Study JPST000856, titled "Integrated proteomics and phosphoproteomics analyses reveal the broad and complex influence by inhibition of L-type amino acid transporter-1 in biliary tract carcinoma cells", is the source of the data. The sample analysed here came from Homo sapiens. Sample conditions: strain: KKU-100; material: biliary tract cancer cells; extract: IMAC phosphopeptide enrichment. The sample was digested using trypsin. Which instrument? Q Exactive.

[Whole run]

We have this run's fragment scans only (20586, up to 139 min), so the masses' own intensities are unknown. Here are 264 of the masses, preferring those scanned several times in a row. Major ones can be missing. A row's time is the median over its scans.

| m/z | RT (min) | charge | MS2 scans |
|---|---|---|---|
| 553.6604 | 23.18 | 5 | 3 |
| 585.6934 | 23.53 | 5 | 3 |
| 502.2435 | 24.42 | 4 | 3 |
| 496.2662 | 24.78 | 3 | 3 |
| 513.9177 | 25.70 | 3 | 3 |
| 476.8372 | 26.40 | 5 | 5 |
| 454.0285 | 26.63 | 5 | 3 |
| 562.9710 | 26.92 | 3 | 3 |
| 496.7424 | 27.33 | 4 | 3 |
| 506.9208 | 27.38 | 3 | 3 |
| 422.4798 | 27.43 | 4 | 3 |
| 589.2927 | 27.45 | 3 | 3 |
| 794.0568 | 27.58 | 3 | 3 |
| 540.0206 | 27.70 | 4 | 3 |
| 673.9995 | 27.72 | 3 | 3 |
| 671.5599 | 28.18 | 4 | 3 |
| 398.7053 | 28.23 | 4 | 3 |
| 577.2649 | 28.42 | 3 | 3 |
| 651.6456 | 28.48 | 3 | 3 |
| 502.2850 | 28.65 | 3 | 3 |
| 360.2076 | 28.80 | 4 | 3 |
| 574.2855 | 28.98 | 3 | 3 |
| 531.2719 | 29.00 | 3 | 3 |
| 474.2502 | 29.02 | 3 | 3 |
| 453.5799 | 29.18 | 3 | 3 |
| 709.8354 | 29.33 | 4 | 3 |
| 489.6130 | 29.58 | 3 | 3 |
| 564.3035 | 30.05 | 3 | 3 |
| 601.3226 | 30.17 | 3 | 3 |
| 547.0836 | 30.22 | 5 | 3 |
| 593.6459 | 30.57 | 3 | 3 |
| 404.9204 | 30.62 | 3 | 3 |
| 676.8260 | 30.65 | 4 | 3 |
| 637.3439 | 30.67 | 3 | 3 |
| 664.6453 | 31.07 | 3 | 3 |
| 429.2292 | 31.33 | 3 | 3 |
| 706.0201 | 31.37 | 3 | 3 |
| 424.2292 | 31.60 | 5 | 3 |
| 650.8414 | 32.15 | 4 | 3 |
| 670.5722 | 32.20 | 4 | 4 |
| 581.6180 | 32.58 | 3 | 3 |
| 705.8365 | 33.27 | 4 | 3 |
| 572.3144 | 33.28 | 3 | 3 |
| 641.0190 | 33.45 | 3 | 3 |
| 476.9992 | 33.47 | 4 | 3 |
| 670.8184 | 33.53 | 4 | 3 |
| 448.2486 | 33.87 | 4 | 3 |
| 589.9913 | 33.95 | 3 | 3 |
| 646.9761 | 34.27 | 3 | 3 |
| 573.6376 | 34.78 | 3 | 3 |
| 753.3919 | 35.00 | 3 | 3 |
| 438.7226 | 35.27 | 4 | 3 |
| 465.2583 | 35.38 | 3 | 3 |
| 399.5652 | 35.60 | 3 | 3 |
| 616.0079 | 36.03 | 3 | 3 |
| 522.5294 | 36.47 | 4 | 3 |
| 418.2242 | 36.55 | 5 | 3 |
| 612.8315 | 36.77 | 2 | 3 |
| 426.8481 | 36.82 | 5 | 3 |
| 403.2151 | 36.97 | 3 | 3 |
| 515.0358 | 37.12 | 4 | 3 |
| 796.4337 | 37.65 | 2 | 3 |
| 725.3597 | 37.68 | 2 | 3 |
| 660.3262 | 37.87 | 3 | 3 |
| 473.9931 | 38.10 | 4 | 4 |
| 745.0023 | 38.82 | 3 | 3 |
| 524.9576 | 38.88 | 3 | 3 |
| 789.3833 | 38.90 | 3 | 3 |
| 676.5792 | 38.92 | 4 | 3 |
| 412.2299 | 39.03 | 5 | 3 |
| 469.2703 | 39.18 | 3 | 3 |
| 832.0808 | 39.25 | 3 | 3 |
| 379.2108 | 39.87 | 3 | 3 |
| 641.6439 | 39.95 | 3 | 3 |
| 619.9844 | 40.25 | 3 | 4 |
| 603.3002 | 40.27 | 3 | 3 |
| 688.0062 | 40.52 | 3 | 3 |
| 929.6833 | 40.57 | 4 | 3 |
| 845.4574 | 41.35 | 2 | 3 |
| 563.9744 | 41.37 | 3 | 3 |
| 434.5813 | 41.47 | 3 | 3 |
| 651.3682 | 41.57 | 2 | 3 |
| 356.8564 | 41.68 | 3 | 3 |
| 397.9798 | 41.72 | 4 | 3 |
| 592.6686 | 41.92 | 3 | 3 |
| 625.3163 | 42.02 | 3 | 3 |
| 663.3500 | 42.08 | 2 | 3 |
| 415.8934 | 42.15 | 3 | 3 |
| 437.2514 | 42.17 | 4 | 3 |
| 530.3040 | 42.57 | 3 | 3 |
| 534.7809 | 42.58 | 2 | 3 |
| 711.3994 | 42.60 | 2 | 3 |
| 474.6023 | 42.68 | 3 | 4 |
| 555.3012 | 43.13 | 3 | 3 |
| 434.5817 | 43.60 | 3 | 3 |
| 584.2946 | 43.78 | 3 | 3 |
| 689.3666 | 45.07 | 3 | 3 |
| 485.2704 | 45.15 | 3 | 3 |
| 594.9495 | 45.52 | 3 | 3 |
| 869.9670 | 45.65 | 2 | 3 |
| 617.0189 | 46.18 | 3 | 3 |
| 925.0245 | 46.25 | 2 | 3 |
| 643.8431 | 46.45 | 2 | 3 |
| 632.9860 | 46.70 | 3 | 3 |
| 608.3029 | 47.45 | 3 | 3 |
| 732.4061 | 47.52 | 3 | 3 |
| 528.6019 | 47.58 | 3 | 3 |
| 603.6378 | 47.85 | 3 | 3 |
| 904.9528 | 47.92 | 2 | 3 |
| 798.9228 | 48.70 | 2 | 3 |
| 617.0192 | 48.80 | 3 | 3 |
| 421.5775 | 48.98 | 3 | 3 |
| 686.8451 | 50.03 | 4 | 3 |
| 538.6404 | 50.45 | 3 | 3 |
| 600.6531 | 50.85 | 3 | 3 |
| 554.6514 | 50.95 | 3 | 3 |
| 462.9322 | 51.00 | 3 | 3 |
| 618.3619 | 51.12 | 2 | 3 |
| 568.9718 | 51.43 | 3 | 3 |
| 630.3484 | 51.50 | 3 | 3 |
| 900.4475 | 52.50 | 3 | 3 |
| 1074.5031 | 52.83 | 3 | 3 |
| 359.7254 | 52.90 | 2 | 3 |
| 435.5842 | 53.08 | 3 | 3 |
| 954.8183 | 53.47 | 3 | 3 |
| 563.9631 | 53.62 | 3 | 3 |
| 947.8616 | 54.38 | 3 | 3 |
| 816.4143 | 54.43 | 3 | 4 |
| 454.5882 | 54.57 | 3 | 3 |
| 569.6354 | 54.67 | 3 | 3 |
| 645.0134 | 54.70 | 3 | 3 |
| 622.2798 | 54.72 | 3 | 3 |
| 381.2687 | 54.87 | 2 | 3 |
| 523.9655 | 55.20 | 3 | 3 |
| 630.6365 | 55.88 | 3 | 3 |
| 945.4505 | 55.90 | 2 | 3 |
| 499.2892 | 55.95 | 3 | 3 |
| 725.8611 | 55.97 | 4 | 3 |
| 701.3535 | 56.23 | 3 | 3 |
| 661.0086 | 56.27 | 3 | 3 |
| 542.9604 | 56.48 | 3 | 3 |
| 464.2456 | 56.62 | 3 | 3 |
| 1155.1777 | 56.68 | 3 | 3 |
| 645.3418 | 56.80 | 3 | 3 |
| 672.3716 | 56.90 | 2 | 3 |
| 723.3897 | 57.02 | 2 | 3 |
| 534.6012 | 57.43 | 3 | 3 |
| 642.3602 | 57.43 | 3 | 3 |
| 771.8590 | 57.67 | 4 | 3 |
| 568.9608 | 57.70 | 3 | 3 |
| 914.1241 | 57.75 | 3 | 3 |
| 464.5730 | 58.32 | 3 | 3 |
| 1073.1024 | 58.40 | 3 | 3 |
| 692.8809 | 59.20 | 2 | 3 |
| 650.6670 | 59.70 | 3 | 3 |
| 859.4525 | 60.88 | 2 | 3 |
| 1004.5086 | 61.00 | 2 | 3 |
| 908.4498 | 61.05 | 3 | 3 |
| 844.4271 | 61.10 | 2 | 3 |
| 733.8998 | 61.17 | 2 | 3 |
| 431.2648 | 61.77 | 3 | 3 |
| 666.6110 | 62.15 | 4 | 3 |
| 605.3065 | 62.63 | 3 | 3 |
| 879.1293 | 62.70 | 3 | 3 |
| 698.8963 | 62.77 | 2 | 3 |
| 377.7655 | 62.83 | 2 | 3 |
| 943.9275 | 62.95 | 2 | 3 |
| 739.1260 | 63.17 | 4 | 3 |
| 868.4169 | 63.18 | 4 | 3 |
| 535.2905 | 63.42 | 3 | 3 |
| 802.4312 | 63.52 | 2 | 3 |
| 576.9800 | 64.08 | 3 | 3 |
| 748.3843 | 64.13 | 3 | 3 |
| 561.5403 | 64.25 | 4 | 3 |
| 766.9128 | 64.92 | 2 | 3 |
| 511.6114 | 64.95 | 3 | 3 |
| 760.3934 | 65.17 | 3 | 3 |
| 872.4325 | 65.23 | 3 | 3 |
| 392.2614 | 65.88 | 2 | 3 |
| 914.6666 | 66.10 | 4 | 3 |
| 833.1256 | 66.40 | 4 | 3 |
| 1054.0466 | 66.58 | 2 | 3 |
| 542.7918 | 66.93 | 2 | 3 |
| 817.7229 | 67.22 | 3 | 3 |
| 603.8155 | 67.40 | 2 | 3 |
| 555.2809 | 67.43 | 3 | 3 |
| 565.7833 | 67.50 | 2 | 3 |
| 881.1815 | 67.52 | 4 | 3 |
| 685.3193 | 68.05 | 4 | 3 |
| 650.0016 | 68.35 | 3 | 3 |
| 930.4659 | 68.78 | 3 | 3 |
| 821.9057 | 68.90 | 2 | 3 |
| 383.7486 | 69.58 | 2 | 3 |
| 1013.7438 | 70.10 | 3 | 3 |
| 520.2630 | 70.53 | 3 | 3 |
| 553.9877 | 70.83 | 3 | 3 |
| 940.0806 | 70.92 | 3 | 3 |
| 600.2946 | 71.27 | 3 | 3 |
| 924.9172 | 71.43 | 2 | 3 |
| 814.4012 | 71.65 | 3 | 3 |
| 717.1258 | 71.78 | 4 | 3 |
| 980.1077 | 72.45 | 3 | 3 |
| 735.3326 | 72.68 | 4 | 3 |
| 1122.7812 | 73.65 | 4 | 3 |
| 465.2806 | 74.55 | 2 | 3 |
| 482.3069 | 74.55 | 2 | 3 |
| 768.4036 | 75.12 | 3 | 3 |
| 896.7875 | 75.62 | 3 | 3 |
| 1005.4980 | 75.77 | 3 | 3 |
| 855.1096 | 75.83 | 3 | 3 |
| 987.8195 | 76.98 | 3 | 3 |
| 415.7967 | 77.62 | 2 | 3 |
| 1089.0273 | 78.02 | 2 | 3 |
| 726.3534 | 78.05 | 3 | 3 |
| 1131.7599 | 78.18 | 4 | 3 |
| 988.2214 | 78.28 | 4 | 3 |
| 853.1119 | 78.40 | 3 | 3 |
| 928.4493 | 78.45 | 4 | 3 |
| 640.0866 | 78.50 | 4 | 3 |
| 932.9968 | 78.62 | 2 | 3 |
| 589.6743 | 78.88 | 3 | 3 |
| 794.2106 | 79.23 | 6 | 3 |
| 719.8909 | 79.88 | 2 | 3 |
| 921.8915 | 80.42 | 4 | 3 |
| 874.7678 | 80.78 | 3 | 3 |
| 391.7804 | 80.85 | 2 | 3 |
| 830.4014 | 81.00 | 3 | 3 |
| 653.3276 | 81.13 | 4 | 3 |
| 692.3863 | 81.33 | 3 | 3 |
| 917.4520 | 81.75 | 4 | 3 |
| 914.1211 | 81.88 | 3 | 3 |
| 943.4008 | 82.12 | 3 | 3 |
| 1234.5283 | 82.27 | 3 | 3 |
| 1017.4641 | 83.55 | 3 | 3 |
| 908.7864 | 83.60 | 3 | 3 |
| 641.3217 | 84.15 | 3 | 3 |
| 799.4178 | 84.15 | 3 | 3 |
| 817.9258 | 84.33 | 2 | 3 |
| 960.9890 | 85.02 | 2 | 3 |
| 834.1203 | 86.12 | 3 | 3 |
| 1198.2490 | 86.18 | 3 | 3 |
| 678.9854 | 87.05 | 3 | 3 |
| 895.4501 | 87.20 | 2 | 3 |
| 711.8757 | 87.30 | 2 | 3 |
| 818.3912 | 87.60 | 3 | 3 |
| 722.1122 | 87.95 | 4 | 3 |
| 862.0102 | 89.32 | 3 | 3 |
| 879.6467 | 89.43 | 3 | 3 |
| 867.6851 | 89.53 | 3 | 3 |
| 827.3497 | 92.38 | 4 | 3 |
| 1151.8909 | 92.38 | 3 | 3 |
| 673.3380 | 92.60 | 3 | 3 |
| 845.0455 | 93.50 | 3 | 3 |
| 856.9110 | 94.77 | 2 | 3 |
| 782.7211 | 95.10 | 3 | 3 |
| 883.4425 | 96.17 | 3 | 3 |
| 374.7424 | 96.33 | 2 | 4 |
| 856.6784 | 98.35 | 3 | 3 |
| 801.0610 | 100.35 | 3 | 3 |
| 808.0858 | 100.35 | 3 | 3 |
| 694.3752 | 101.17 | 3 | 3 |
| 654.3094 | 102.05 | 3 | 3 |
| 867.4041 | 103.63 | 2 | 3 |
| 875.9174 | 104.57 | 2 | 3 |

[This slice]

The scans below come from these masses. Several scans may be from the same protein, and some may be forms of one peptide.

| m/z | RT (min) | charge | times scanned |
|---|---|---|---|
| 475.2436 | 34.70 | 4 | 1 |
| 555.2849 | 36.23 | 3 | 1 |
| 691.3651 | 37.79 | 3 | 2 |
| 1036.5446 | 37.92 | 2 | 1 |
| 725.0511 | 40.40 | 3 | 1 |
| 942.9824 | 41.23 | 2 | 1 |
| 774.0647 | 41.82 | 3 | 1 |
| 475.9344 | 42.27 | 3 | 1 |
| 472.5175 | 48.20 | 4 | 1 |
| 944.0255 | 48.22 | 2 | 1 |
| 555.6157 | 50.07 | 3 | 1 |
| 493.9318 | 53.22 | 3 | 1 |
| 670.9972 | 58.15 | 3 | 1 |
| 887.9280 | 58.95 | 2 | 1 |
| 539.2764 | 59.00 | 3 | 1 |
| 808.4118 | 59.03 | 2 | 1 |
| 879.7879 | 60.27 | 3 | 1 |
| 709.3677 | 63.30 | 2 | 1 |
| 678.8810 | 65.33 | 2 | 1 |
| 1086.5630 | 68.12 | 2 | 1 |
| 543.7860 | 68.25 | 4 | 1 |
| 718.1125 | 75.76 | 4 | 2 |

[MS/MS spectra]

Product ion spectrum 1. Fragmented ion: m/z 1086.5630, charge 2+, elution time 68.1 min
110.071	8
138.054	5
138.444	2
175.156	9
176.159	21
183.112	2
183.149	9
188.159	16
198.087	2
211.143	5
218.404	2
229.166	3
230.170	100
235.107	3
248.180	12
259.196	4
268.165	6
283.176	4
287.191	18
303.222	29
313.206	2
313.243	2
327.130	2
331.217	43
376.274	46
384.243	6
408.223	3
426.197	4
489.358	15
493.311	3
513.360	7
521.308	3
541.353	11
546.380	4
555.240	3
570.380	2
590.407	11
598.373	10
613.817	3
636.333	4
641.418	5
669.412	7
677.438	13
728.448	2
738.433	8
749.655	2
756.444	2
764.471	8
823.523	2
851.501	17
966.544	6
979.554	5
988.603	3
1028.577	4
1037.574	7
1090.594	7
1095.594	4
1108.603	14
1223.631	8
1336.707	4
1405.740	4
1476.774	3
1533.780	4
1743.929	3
Annotated peaks:
y1 +K[+229.1629]: 376.274
y2 +L: 489.358
y3 +T: 590.407
y4 +S: 677.438
y5 +S: 764.471
y6 +S: 851.501
y7 +Q: 979.554
y8 +E: 1108.603
y9 +D: 1223.631
y10 +L: 1336.707
b1 +[+229.1629]-T: 331.217
b3 +PL: 541.353
b4 +G: 598.373
b5 +A: 669.412
y8-H2O: 1090.594
y11-H3PO4: 1405.740
y12-H3PO4: 1476.774
y13-H3PO4: 1533.780
y15-H3PO4: 1743.929
b6-H3PO4: 738.433
b8-H3PO4: 966.544
b9-H3PO4: 1095.594
a1: 303.222
a3: 513.360
a4: 570.380
a5: 641.418
p-H3PO4++: 1037.574
internal PL-CO: 183.149
internal PL: 211.143
internal PLG: 268.165
whole tag: 230.170
Putative peptide: [+229.1629]-TPLGAS[+79.9663]LDEQSSSTLK[+229.1629] (0.99)

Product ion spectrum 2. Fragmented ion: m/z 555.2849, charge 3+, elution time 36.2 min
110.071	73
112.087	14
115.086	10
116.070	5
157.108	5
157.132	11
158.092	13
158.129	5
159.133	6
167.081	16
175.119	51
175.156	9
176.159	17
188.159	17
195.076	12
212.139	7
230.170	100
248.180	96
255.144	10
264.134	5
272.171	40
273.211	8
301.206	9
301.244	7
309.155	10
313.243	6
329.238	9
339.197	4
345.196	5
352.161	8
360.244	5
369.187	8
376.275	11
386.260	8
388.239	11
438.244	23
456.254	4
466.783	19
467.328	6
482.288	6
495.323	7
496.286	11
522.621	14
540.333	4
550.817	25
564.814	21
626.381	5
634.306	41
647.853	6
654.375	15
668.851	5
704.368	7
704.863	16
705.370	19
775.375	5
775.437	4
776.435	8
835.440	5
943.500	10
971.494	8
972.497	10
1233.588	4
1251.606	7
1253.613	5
Annotated peaks:
y1 +R: 175.119
y2 +P: 272.171
b1 +[+229.1629]-A: 301.206
b2 +S: 388.239
b4 +MD: 634.306
b5++ +K[+229.1629]: 496.286
b6++ +H: 564.814
y1-H2O: 157.108
y1-NH3: 158.092
y2-NH3: 255.144
y4-H3PO4: 438.244
y6-H3PO4++: 466.783
b8-H3PO4++: 647.853
a1: 273.211
a2: 360.244
p-H3PO4+++: 522.621
H immonium: 110.071
R-NH3 immonium: 112.087
whole tag: 230.170
Putative peptide: [+229.1629]-ASMDK[+229.1629]HPS[+79.9663]PR (0.99)

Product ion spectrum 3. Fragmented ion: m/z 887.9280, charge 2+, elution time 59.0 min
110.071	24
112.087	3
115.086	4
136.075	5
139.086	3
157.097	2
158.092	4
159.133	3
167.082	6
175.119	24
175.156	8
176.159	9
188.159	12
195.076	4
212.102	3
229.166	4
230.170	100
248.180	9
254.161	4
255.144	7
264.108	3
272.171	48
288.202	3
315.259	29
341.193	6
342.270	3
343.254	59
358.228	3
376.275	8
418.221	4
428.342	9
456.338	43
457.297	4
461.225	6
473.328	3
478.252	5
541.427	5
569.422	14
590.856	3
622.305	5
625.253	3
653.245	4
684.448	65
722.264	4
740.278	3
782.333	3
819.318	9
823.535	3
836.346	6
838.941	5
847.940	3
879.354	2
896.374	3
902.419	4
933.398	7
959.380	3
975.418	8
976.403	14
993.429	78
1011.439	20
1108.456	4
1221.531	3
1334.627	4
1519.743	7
Annotated peaks:
y1 +R: 175.119
y2 +P: 272.171
b1 +[+229.1629]-L: 343.254
b2 +L: 456.338
b3 +I: 569.422
b4 +D: 684.448
y1-NH3: 158.092
y2-H2O: 254.161
y2-NH3: 255.144
y3-H3PO4: 341.193
y4-H3PO4: 478.252
y6-H3PO4: 622.305
y7-H3PO4: 782.333
y8-H3PO4: 896.374
y9-H3PO4: 993.429
y10-H3PO4: 1108.456
y11-H3PO4: 1221.531
y12-H3PO4: 1334.627
a1: 315.259
a2: 428.342
a3: 541.427
p-H3PO4++: 838.941
internal PN: 212.102
internal PNC[+57.0215]SGH: 653.245
H immonium: 110.071
R-NH3 immonium: 112.087
whole tag: 230.170
Putative peptide: [+229.1629]-LLIDPNC[+57.0215]SGHS[+79.9663]PR (0.99)

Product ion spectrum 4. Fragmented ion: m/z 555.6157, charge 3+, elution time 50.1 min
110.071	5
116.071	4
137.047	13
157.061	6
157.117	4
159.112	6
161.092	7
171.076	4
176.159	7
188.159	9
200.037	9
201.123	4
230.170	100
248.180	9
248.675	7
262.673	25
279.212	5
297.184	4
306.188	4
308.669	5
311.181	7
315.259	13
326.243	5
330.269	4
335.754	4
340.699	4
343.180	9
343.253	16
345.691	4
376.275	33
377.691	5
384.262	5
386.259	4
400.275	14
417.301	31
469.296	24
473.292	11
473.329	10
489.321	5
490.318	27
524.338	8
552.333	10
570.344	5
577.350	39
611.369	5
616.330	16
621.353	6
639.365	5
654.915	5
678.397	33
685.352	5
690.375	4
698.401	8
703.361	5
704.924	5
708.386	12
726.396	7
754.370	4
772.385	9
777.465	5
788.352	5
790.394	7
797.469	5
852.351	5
Annotated peaks:
y1 +K[+229.1629]: 376.275
y2 +N: 490.318
y3 +S: 577.350
y4 +T: 678.397
y5 +V: 777.465
b1 +[+229.1629]-I: 343.253
b2 +G: 400.275
y2-NH3: 473.292
b3-H3PO4: 469.296
b4-H3PO4: 616.330
b5-H3PO4: 703.361
b6-H3PO4: 790.394
a1: 315.259
whole tag: 230.170
Putative peptide: [+229.1629]-IGS[+79.9663]M[+15.9949]SSVTSNK[+229.1629] (0.95)

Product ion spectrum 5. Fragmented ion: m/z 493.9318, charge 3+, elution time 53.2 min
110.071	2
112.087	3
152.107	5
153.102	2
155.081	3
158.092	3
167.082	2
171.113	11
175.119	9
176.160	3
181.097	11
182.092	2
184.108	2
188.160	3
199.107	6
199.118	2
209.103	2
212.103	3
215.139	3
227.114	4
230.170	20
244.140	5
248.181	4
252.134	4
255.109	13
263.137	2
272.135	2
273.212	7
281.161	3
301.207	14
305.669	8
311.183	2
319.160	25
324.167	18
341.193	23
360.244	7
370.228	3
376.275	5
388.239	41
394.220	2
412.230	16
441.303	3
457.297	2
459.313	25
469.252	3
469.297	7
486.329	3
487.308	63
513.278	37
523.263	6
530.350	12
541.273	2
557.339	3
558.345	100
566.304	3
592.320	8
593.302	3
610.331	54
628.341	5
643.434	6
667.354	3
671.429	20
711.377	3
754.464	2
Annotated peaks:
y1 +R: 175.119
b1 +[+229.1629]-A: 301.207
b2 +S: 388.239
b3 +V: 487.308
b4 +A: 558.345
b5 +L: 671.429
y1-NH3: 158.092
y2-H3PO4: 244.140
y3-H3PO4: 341.193
y4-H3PO4: 412.230
y5-H3PO4: 513.278
y6-H3PO4: 610.331
y6-H3PO4++: 305.669
y7-H3PO4: 711.377
b2-H2O: 370.228
b3-H2O: 469.297
b6-H2O: 754.464
a1: 273.212
a2: 360.244
a3: 459.313
a4: 530.350
a5: 643.434
internal VA: 171.113
internal TP-H2O: 181.097
internal TP: 199.107
internal LT: 215.139
R-NH3 immonium: 112.087
whole tag: 230.170
Putative peptide: [+229.1629]-ASVALTPTAPS[+79.9663]R (0.99)

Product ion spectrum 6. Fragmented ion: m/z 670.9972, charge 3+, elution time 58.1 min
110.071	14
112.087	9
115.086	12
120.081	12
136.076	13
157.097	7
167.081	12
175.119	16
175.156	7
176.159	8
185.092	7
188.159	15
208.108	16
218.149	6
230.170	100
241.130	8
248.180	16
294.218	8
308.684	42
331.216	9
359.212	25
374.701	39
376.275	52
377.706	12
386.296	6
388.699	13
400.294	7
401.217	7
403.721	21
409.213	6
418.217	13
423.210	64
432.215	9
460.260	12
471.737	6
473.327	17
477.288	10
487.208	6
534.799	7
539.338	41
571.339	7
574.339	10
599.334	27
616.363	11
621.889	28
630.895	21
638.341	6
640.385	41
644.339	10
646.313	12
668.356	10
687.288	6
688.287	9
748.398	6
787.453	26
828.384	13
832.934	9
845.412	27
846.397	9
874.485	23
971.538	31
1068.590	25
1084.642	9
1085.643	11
Annotated peaks:
y1 +K[+229.1629]: 376.275
y2 +Y: 539.338
y3 +T: 640.385
y4 +F: 787.453
y5 +S: 874.485
y6 +P: 971.538
y7 +P: 1068.590
y7++: 534.799
b1 +[+229.1629]-E: 359.212
b2 +T: 460.260
b3 +R: 616.363
b3++: 308.684
b4++ +C[+57.0215]: 388.699
b3-NH3: 599.334
b5-H3PO4: 845.412
b5-H3PO4++: 423.210
b6-H3PO4++: 471.737
a1: 331.216
p-H3PO4+++: 638.341
internal PS-CO: 157.097
internal PS-H2O: 167.081
internal PS: 185.092
R-NH3 immonium: 112.087
F immonium: 120.081
Y immonium: 136.076
whole tag: 230.170
Putative peptide: [+229.1629]-ETRC[+57.0215]S[+79.9663]PPSFTYK[+229.1629] (0.99)

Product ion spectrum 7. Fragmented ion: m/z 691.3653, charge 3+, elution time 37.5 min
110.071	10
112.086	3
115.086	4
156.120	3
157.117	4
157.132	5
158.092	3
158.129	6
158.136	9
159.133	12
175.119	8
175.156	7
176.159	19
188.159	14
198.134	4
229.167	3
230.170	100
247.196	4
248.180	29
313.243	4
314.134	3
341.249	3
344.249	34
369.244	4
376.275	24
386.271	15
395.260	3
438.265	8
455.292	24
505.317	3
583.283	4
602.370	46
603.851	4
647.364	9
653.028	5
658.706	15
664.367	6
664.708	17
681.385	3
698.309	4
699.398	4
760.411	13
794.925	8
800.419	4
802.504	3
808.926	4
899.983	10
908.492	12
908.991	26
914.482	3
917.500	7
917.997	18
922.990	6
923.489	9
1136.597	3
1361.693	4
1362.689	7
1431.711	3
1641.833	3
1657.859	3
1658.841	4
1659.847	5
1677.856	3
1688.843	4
Annotated peaks:
y1 +K[+229.1629]: 376.275
y2 +E: 505.317
y3 +P: 602.370
y6++ +C[+57.0215]SK[+229.1629]: 603.851
y7++ +S: 647.364
y9++ +PE: 760.411
b1 +[+229.1629]-R: 386.271
y10-H3PO4++: 794.925
b2-H3PO4: 455.292
b4-H3PO4: 681.385
p-H3PO4+++: 658.706
internal PES: 314.134
R-NH3 immonium: 112.086
whole tag: 230.170
Putative peptide: [+229.1629]-RS[+79.9663]PESC[+57.0215]SK[+229.1629]PEK[+229.1629] (0.95)

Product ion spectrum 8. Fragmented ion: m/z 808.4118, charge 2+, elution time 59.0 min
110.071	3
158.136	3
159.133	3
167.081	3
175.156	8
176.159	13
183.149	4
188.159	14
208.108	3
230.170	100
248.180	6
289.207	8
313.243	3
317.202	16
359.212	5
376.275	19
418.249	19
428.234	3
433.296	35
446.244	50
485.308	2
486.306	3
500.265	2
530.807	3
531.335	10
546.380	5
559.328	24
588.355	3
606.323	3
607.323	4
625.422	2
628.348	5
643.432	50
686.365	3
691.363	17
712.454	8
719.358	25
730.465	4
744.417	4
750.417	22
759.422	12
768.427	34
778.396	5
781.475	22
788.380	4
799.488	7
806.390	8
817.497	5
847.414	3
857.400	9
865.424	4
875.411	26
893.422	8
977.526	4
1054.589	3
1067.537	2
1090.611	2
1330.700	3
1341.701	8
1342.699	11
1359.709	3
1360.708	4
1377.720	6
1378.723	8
Annotated peaks:
y1 +K[+229.1629]: 376.275
y2 +G: 433.296
y3 +L: 546.380
y4 +P: 643.432
b1 +[+229.1629]-S: 317.202
b2 +E: 446.244
b3 +L: 559.328
b4 +C[+57.0215]: 719.358
b5 +S: 806.390
y4-H2O: 625.422
y5-H3PO4: 712.454
y6-H3PO4: 799.488
b2-H2O: 428.234
b5-H2O: 788.380
b6-H3PO4: 875.411
a1: 289.207
a2: 418.249
a3: 531.335
a4: 691.363
a5: 778.396
p-H3PO4++: 759.422
whole tag: 230.170
Putative peptide: [+229.1629]-SELC[+57.0215]SS[+79.9663]PLGK[+229.1629] (0.95); or [+229.1629]-SELC[+57.0215]S[+79.9663]SPLGK[+229.1629] (0.05)
The peaks do not settle the modification site.

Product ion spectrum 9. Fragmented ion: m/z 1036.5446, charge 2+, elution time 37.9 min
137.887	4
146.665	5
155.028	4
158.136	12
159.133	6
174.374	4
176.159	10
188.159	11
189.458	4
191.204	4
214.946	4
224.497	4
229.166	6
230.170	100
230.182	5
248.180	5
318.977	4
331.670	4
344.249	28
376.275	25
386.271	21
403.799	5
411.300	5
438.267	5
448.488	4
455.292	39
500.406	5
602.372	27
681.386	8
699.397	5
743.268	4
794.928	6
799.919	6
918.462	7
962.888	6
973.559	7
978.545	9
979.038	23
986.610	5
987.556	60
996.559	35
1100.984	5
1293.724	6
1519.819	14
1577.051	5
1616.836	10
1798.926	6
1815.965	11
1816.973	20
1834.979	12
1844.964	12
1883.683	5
Same neutral mass as scan 7, in a different charge state and at about the same time. Recurring here: scan 7's b1, y1 and y3.
Annotated peaks:
y1 +K[+229.1629]: 376.275
y3 +PE: 602.372
y7: 1293.724
y9 +PE: 1519.819
b1 +[+229.1629]-R: 386.271
y10-H3PO4++: 794.928
b2-H3PO4: 455.292
b4-H3PO4: 681.386
b10-H3PO4++: 799.919
p-H3PO4++: 987.556
whole tag: 230.170
Putative peptide: [+229.1629]-RS[+79.9663]PESC[+57.0215]SK[+229.1629]PEK[+229.1629] (0.98)

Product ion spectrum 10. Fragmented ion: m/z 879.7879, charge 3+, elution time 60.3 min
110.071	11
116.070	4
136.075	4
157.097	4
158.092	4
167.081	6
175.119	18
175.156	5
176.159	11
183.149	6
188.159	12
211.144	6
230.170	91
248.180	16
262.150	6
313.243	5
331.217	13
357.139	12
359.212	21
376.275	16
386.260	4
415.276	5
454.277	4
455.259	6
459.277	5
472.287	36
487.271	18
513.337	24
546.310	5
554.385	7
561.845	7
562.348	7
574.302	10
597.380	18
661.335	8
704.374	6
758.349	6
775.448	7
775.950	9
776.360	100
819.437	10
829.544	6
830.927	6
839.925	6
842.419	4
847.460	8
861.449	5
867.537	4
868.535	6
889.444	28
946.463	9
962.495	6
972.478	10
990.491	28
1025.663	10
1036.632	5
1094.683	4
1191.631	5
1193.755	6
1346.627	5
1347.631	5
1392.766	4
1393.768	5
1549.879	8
Annotated peaks:
y1 +R: 175.119
y2 +S: 262.150
y4 +PL: 472.287
y5 +K[+229.1629]: 829.544
y5++: 415.276
y7 +PV: 1025.663
y7++: 513.337
b1 +[+229.1629]-E: 359.212
b2 +Q: 487.271
b3 +S: 574.302
b4 +S: 661.335
b5 +D: 776.360
b6 +L: 889.444
b7 +T: 990.491
b11: 1346.627
y1-NH3: 158.092
y4-H2O: 454.277
y4-NH3: 455.259
y8-H3PO4: 1094.683
y9-H3PO4: 1193.755
y9-H3PO4++: 597.380
y13-H3PO4: 1549.879
y13-H3PO4++: 775.448
b5-H2O: 758.349
b7-H2O: 972.478
a1: 331.217
a2: 459.277
a3: 546.310
a6: 861.449
a7: 962.495
internal PL-CO: 183.149
internal PL: 211.144
internal PSGD: 357.139
internal PVK[+229.1629]: 554.385
whole tag: 230.170
y13-H3PO4++ isotope: 775.950
b11 isotope: 1347.631
Putative peptide: [+229.1629]-EQSSDLTPSGDVS[+79.9663]PVK[+229.1629]PLSR (0.99)

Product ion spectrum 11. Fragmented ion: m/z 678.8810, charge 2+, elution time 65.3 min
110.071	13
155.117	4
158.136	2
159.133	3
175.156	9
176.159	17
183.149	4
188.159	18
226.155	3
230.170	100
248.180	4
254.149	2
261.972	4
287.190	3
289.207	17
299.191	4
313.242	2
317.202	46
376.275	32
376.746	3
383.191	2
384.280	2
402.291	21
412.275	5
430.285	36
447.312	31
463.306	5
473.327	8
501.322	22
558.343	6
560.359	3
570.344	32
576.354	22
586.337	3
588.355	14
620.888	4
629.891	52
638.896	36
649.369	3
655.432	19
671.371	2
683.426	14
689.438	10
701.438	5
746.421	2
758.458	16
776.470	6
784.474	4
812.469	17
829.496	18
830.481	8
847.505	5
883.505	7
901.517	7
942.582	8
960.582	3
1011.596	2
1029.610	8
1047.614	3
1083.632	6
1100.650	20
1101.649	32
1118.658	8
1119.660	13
Annotated peaks:
y1 +K[+229.1629]: 376.275
y2 +A: 447.312
y3 +E: 576.354
y4 +I: 689.438
b1 +[+229.1629]-S: 317.202
b2 +L: 430.285
b3 +A: 501.322
y3-H2O: 558.343
y5-H3PO4: 758.458
y6-H3PO4: 829.496
y7-H3PO4: 942.582
b2-H2O: 412.275
b4-H3PO4: 570.344
b5-H3PO4: 683.426
b6-H3PO4: 812.469
b7-H3PO4: 883.505
a1: 289.207
a2: 402.291
a3: 473.327
p-H3PO4++: 629.891
whole tag: 230.170
Putative peptide: [+229.1629]-SLAS[+79.9663]IEAK[+229.1629] (0.99)

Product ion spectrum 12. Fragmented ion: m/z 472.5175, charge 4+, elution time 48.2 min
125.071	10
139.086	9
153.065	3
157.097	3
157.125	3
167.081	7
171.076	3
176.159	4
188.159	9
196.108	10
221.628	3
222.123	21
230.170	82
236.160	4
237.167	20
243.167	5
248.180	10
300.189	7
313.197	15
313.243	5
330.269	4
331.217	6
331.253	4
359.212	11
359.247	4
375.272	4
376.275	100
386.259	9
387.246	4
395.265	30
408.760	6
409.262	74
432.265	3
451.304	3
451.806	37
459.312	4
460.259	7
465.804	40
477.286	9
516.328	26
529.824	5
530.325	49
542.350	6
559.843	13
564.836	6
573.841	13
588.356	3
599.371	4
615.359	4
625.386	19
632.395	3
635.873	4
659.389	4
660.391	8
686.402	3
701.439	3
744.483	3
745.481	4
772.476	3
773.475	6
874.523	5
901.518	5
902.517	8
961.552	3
Annotated peaks:
y1 +K[+229.1629]: 376.275
y2++ +P: 237.167
b1 +[+229.1629]-E: 359.212
b2 +T: 460.259
b3++ +K[+229.1629]: 409.262
b4++ +L: 465.804
b5++ +E: 530.325
b6++ +S: 573.841
y1-NH3: 359.247
y3-H3PO4: 542.350
b6-H2O++: 564.836
b7-H2O++: 615.359
a1: 331.217
a2: 432.265
internal TK[+229.1629]: 459.312
internal TK[+229.1629]LE: 701.439
whole tag: 230.170
Putative peptide: [+229.1629]-ETK[+229.1629]LESTS[+79.9663]PK[+229.1629] (0.45); or [+229.1629]-ETK[+229.1629]LES[+79.9663]TSPK[+229.1629] (0.35); or [+229.1629]-ETK[+229.1629]LEST[+79.9663]SPK[+229.1629] (0.15)
The peaks do not settle the modification site.

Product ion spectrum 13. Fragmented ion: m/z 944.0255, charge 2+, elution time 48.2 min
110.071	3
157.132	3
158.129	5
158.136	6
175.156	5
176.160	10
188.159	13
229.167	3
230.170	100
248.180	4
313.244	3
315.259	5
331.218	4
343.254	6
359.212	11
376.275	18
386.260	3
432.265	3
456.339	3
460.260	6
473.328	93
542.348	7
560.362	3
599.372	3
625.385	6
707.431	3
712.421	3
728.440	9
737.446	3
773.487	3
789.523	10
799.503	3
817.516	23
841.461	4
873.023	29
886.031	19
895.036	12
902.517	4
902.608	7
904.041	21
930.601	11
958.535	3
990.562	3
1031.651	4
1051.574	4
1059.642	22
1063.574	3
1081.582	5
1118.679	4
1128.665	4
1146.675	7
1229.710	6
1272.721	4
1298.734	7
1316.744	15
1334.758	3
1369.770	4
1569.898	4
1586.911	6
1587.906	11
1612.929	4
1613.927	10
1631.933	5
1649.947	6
Annotated peaks:
y1 +K[+229.1629]: 376.275
y2 +P: 473.328
b1 +[+229.1629]-E: 359.212
b2 +T: 460.260
b3 +K[+229.1629]: 817.516
b4 +L: 930.601
b5 +E: 1059.642
b6 +S: 1146.675
y3-H3PO4: 542.348
b3-H2O: 799.503
b6-H2O: 1128.665
b7-H2O: 1229.710
b8-H3PO4: 1316.744
a1: 331.218
a2: 432.265
a3: 789.523
a4: 902.608
a5: 1031.651
a6: 1118.679
p-H3PO4++: 895.036
whole tag: 230.170
Putative peptide: [+229.1629]-ETK[+229.1629]LESTS[+79.9663]PK[+229.1629] (0.70); or [+229.1629]-ETK[+229.1629]LEST[+79.9663]SPK[+229.1629] (0.20)
The peaks do not settle the modification site.

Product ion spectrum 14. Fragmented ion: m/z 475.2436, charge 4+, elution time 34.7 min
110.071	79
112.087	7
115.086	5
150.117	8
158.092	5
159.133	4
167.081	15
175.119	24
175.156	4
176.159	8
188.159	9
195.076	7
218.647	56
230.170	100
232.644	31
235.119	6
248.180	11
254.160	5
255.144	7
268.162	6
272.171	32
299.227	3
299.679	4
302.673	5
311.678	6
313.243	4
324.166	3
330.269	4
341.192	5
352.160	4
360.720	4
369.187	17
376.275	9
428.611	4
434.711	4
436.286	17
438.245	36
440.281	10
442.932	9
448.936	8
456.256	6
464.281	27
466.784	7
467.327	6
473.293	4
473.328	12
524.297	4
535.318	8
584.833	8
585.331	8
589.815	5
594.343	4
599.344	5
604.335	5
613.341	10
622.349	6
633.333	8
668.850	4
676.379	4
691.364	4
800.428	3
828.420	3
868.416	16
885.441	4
Relative to scan 2, the neutral mass is about 234.11 Da heavier. Recurring here: scan 2's y1 and y2. Moved by the same mass, divided by the ion's charge: that scan's b1 to 535.318 (b3 here), b2 to 622.349 (b4 here), b4 to 868.416 (b6 here), b5++ to 613.341 (b7++ here).
Annotated peaks:
y1 +R: 175.119
y2 +P: 272.171
b2 +[+229.1629]-PH: 464.281
b2++: 232.644
b3 +A: 535.318
b3++: 268.162
b4 +S: 622.349
b4++: 311.678
b6 +MD: 868.416
b6++: 434.711
b7++ +K[+229.1629]: 613.341
y1-NH3: 158.092
y2-H2O: 254.160
y2-NH3: 255.144
y3-H3PO4: 341.192
y4-H3PO4: 438.245
y6-H3PO4++: 466.784
y7-H3PO4++: 524.297
y8-H3PO4++: 589.815
y9-H3PO4++: 633.333
y10-H3PO4++: 668.850
b4-H2O: 604.335
b4-H2O++: 302.673
a1: 299.227
a2: 436.286
internal HP: 235.119
internal DK[+229.1629]: 473.293
internal SMDK[+229.1629]: 691.364
H immonium: 110.071
R-NH3 immonium: 112.087
whole tag: 230.170
Putative peptide: [+229.1629]-PHASMDK[+229.1629]HPS[+79.9663]PR (0.99)

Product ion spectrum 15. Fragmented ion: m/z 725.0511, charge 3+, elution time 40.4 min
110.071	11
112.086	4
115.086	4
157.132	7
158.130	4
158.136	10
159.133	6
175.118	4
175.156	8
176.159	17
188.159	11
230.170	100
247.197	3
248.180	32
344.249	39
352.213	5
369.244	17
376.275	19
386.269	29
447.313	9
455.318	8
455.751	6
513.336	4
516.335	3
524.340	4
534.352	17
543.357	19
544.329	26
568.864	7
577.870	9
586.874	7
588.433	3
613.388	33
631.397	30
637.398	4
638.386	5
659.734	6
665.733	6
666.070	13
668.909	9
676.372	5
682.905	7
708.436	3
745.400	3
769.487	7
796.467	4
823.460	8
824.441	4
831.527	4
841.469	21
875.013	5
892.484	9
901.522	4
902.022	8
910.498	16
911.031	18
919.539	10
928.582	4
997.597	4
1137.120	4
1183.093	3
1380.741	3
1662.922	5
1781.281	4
Annotated peaks:
y1 +K[+229.1629]: 376.275
y2 +A: 447.313
b1 +[+229.1629]-R: 386.269
b6: 841.469
y3-H3PO4: 516.335
y4-H3PO4: 613.388
y6-H3PO4++: 534.352
b4-H2O: 637.398
b4-NH3: 638.386
b5-H2O: 708.436
b6-H2O: 823.460
b6-NH3: 824.441
b7-H3PO4: 910.498
b7-H3PO4++: 455.751
b9-H3PO4++: 682.905
R-NH3 immonium: 112.086
whole tag: 230.170
Putative peptide: [+229.1629]-RPATADS[+79.9663]PK[+229.1629]PS[+79.9663]AK[+229.1629] (0.99)

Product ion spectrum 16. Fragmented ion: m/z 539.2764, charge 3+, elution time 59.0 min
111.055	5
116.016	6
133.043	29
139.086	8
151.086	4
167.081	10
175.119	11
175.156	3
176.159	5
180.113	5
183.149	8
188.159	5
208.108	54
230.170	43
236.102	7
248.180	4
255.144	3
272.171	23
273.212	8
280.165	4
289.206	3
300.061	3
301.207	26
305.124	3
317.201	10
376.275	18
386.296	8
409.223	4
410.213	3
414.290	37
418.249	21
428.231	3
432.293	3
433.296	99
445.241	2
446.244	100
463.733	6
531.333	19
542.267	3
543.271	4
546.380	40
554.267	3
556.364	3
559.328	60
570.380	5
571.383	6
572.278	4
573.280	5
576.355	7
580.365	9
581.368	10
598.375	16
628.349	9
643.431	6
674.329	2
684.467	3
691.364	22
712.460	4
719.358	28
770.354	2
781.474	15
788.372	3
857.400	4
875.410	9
Same neutral mass as scan 8, in a different charge state and at about the same time. The peaks in common include scan 8's b1, b2, b3, b4, y1, y2, y3 and y4.
Annotated peaks:
y1 +K[+229.1629]: 376.275
y2 +G: 433.296
y3 +L: 546.380
y4 +P: 643.431
b1 +[+229.1629]-S: 317.201
b2 +E: 446.244
b3 +L: 559.328
b4 +C[+57.0215]: 719.358
y5-H3PO4: 712.460
b2-H2O: 428.231
b5-H2O: 788.372
b6-H3PO4: 875.410
a1: 289.206
a2: 418.249
a3: 531.333
a4: 691.364
C(cam) immonium: 133.043
whole tag: 230.170
Putative peptide: [+229.1629]-SELC[+57.0215]SS[+79.9663]PLGK[+229.1629] (0.80); or [+229.1629]-SELC[+57.0215]S[+79.9663]SPLGK[+229.1629] (0.20)
The peaks do not settle the modification site.

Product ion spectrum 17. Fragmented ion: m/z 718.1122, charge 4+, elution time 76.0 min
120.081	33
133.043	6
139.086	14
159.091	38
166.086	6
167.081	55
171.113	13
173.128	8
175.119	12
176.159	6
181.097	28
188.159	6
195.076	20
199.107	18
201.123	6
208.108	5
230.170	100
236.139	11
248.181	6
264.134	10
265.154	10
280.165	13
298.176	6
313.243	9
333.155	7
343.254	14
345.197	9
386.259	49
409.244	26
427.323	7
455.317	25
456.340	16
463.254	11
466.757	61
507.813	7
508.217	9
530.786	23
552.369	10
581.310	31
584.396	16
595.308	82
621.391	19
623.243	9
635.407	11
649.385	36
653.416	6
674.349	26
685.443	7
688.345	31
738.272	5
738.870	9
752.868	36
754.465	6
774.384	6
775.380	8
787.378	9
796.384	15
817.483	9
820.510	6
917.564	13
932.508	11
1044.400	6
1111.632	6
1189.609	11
Annotated peaks:
y1 +F: 166.086
y2 +V: 265.154
y4 +PT: 463.254
y5 +K[+229.1629]: 820.510
y6 +P: 917.564
y7++ +P: 507.813
b1 +[+229.1629]-D: 345.197
b3 +K[+229.1629]D: 817.483
b3++: 409.244
b4 +D: 932.508
b4++: 466.757
b5++ +Q: 530.786
b6 +E: 1189.609
b6++: 595.308
b7++ +W: 688.345
b8++ +E: 752.868
b9++ +S: 796.384
y10-H2O++: 674.349
y11-H2O++: 738.870
b9-H2O++: 787.378
internal PT-CO: 171.113
internal TV-CO: 173.128
internal PT-H2O: 181.097
internal PT: 199.107
internal TV: 201.123
internal PTV-H2O: 280.165
internal PTV: 298.176
internal PK[+229.1629]-CO: 427.323
internal PK[+229.1629]: 455.317
internal PPK[+229.1629]: 552.369
internal PK[+229.1629]PT: 653.416
F immonium: 120.081
W immonium: 159.091
whole tag: 230.170
Putative peptide: [+229.1629]-DK[+229.1629]DDQEWESPS[+79.9663]PPK[+229.1629]PTVF (0.80); or [+229.1629]-DK[+229.1629]DDQEWES[+79.9663]PSPPK[+229.1629]PTVF (0.20)
The peaks do not settle the modification site.

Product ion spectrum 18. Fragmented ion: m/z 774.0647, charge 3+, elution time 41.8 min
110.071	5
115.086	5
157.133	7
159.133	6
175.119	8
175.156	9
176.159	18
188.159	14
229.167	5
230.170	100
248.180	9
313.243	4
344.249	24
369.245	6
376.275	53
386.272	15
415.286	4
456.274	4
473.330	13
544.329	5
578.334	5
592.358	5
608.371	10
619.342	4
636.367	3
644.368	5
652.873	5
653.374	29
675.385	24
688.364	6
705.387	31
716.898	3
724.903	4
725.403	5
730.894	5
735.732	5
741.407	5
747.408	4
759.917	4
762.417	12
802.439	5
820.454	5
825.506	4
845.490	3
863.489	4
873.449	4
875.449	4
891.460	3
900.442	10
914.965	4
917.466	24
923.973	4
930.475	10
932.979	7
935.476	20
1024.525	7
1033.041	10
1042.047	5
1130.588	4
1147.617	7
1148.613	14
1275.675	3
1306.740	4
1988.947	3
Annotated peaks:
y1 +K[+229.1629]: 376.275
y3 +SD: 578.334
y4 +P: 675.385
y5 +S: 762.417
y6 +E: 891.460
y8++ +GK[+229.1629]: 653.374
b1 +[+229.1629]-R: 386.272
b3 +SY: 636.367
y6-H2O: 873.449
y8-H2O++: 644.368
y12-H3PO4++: 875.449
b2-NH3: 456.274
b3-NH3: 619.342
b4-H3PO4: 705.387
b5-H3PO4: 802.439
b6-H3PO4: 917.466
b9-H3PO4++: 730.894
b13-H3PO4++: 923.973
a3: 608.371
p-H3PO4+++: 741.407
internal GK[+229.1629]E: 544.329
whole tag: 230.170
Putative peptide: [+229.1629]-RSYS[+79.9663]PDGK[+229.1629]ESPSDK[+229.1629] (0.99)

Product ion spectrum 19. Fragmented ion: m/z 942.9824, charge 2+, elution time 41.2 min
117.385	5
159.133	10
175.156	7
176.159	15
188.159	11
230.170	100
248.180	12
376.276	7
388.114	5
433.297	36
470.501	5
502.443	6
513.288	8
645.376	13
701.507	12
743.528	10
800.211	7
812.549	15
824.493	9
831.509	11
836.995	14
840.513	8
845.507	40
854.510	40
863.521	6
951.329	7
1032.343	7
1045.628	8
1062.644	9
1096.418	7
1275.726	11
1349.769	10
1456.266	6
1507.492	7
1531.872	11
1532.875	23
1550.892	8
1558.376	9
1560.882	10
Annotated peaks:
y1 +K[+229.1629]: 376.276
y2 +G: 433.297
y4 +PD: 645.376
b2 +[+229.1629]-K[+229.1629]R: 743.528
b3-H3PO4: 812.549
whole tag: 230.170
Putative peptide: [+229.1629]-K[+229.1629]RS[+79.9663]YS[+79.9663]PDGK[+229.1629] (0.55); or [+229.1629]-K[+229.1629]RSY[+79.9663]S[+79.9663]PDGK[+229.1629] (0.20); or [+229.1629]-K[+229.1629]RS[+79.9663]Y[+79.9663]SPDGK[+229.1629] (0.15)
The peaks do not settle the modification site.

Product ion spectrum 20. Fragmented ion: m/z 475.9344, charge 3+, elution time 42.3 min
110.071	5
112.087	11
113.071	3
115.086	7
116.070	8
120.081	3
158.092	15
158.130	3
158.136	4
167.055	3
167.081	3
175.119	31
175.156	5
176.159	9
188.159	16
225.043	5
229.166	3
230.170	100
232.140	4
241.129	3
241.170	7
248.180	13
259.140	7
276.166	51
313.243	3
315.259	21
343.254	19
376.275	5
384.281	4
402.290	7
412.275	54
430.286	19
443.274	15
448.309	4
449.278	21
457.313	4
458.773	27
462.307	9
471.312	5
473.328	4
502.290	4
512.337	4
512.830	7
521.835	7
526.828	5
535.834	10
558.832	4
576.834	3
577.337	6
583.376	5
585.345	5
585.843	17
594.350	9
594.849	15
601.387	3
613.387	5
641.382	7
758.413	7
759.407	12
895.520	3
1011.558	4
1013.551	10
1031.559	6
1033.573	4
Annotated peaks:
y1 +R: 175.119
y2 +T: 276.166
y6++: 458.773
b1 +[+229.1629]-L: 343.254
y1-NH3: 158.092
y2-NH3: 259.140
b2-H3PO4: 412.275
b5-H3PO4++: 462.307
b5-H2O++: 502.290
b6-H3PO4++: 526.828
a1: 315.259
p-H3PO4+++: 443.274
internal PGK[+229.1629]: 512.337
internal PGK[+229.1629]E: 641.382
R-NH3 immonium: 112.087
whole tag: 230.170
Putative peptide: [+229.1629]-LS[+79.9663]PGK[+229.1629]ETR (0.99)

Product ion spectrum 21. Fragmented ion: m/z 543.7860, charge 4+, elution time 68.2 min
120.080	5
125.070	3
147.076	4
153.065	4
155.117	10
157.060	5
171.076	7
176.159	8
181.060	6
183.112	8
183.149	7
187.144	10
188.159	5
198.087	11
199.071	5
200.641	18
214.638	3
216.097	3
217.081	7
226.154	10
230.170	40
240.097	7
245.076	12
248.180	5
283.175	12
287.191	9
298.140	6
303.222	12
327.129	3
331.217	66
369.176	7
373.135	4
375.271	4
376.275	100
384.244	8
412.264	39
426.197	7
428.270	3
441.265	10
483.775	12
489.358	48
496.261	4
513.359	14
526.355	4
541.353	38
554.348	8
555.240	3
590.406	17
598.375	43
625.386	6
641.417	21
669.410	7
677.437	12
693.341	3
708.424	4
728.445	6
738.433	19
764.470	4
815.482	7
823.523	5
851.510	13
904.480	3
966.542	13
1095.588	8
Same neutral mass as scan 1, at another charge and at about the same time. The peaks in common include scan 1's b3, b4, b5, y1, y2, y3, y4 and y5.
Annotated peaks:
y1 +K[+229.1629]: 376.275
y2 +L: 489.358
y3 +T: 590.406
y4 +S: 677.437
y5 +S: 764.470
b1 +[+229.1629]-T: 331.217
b2 +P: 428.270
b3 +L: 541.353
b4 +G: 598.375
b5 +A: 669.410
y3-NH3++: 287.191
b6-H3PO4: 738.433
b8-H3PO4: 966.542
b9-H3PO4: 1095.588
a1: 303.222
a3: 513.359
a5: 641.417
internal QS-H2O: 198.087
internal QS: 216.097
internal DE-CO: 217.081
internal DE: 245.076
internal DEQ: 373.135
whole tag: 230.170
Putative peptide: [+229.1629]-TPLGAS[+79.9663]LDEQSSSTLK[+229.1629] (0.99)

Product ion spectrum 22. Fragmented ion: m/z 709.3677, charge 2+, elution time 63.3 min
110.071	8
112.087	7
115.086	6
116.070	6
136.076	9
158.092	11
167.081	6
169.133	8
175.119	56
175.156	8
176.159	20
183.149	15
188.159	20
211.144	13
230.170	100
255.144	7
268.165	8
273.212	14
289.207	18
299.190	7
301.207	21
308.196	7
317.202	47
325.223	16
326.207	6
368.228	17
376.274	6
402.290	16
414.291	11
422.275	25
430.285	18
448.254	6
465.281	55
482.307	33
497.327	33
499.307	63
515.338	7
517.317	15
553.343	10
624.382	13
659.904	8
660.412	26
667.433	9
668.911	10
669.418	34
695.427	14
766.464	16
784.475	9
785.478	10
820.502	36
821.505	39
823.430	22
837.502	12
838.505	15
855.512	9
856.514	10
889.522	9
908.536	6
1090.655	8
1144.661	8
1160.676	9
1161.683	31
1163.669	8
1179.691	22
Annotated peaks:
y1 +R: 175.119
y7: 823.430
b1 +[+229.1629]-A: 301.207
b2 +L: 414.291
y1-NH3: 158.092
b3-H3PO4: 497.327
a1: 273.212
R-NH3 immonium: 112.087
Y immonium: 136.076
whole tag: 230.170
Putative peptide: [+229.1629]-ALT[+79.9663]PLTSSYR (0.85); or something unlisted (0.15)

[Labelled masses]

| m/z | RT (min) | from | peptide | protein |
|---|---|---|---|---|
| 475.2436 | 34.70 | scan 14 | [+229.1629]-PHASMDK[+229.1629]HPS[+79.9663]PR | DAP |
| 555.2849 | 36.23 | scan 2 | [+229.1629]-ASMDK[+229.1629]HPS[+79.9663]PR | DAP |
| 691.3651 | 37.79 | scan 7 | [+229.1629]-RS[+79.9663]PESC[+57.0215]SK[+229.1629]PEK[+229.1629] | MLLT1 |
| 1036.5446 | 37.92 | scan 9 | [+229.1629]-RS[+79.9663]PESC[+57.0215]SK[+229.1629]PEK[+229.1629] | MLLT1 |
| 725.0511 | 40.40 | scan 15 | [+229.1629]-RPATADS[+79.9663]PK[+229.1629]PS[+79.9663]AK[+229.1629] | MLLT1 |
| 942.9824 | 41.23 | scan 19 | [+229.1629]-K[+229.1629]RS[+79.9663]YS[+79.9663]PDGK[+229.1629] (site uncertain) | MATR3 |
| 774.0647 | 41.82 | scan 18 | [+229.1629]-RSYS[+79.9663]PDGK[+229.1629]ESPSDK[+229.1629] | MATR3 |
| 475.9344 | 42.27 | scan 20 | [+229.1629]-LS[+79.9663]PGK[+229.1629]ETR | ITPRID2 |
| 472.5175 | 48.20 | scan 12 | [+229.1629]-ETK[+229.1629]LESTS[+79.9663]PK[+229.1629] (site uncertain) | MLLT1 |
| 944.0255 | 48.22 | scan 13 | [+229.1629]-ETK[+229.1629]LESTS[+79.9663]PK[+229.1629] (site uncertain) | MLLT1 |
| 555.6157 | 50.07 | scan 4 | [+229.1629]-IGS[+79.9663]M[+15.9949]SSVTSNK[+229.1629] | ITPRID2 |
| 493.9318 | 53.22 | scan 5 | [+229.1629]-ASVALTPTAPS[+79.9663]R | ITPRID2 |
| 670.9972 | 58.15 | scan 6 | [+229.1629]-ETRC[+57.0215]S[+79.9663]PPSFTYK[+229.1629] | ITPRID2 |
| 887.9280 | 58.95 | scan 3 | [+229.1629]-LLIDPNC[+57.0215]SGHS[+79.9663]PR | DGCR8 |
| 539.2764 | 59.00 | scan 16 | [+229.1629]-SELC[+57.0215]SS[+79.9663]PLGK[+229.1629] (site uncertain) | ICE1 |
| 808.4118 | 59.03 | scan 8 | [+229.1629]-SELC[+57.0215]SS[+79.9663]PLGK[+229.1629] (site uncertain) | ICE1 |
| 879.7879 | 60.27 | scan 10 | [+229.1629]-EQSSDLTPSGDVS[+79.9663]PVK[+229.1629]PLSR | DGCR8 |
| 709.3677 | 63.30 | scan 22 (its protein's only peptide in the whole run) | [+229.1629]-ALT[+79.9663]PLTSSYR | SEC24A (rests on one peptide) |
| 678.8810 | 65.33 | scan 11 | [+229.1629]-SLAS[+79.9663]IEAK[+229.1629] | ITPRID2 |
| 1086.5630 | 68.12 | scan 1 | [+229.1629]-TPLGAS[+79.9663]LDEQSSSTLK[+229.1629] | ITPRID2 |
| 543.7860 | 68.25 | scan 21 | [+229.1629]-TPLGAS[+79.9663]LDEQSSSTLK[+229.1629] | ITPRID2 |
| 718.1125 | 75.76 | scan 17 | [+229.1629]-DK[+229.1629]DDQEWESPS[+79.9663]PPK[+229.1629]PTVF (site uncertain) | DAP |

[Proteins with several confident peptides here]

- Scans 1, 4, 5, 6, 11, 20 and 21: 6 peptides of Protein ITPRID2 (ITPRID2, P28290). These scans cover residues 87-102, 268-278, 665-672, 758-774 and 1151-1162 of its 1259 residues.
- Scans 2, 14 and 17: 3 peptides of Death-associated protein 1 (DAP, P51397). These scans cover residues 41-58 and 82-93 of its 102 residues.
- Scans 3 and 10: 2 peptides of Microprocessor complex subunit DGCR8 (DGCR8, Q8WYQ5). These scans cover residues 85-97 and 365-384 of its 773 residues.
- Scans 7, 9, 12, 13 and 15: 3 peptides of Protein ENL (MLLT1, Q03111). These scans cover residues 260-269, 286-298 and 474-484 of its 559 residues.
- Scans 18 and 19: 2 peptides of Matrin-3 (MATR3, P43243). These scans cover residues 594-608 of its 847 residues.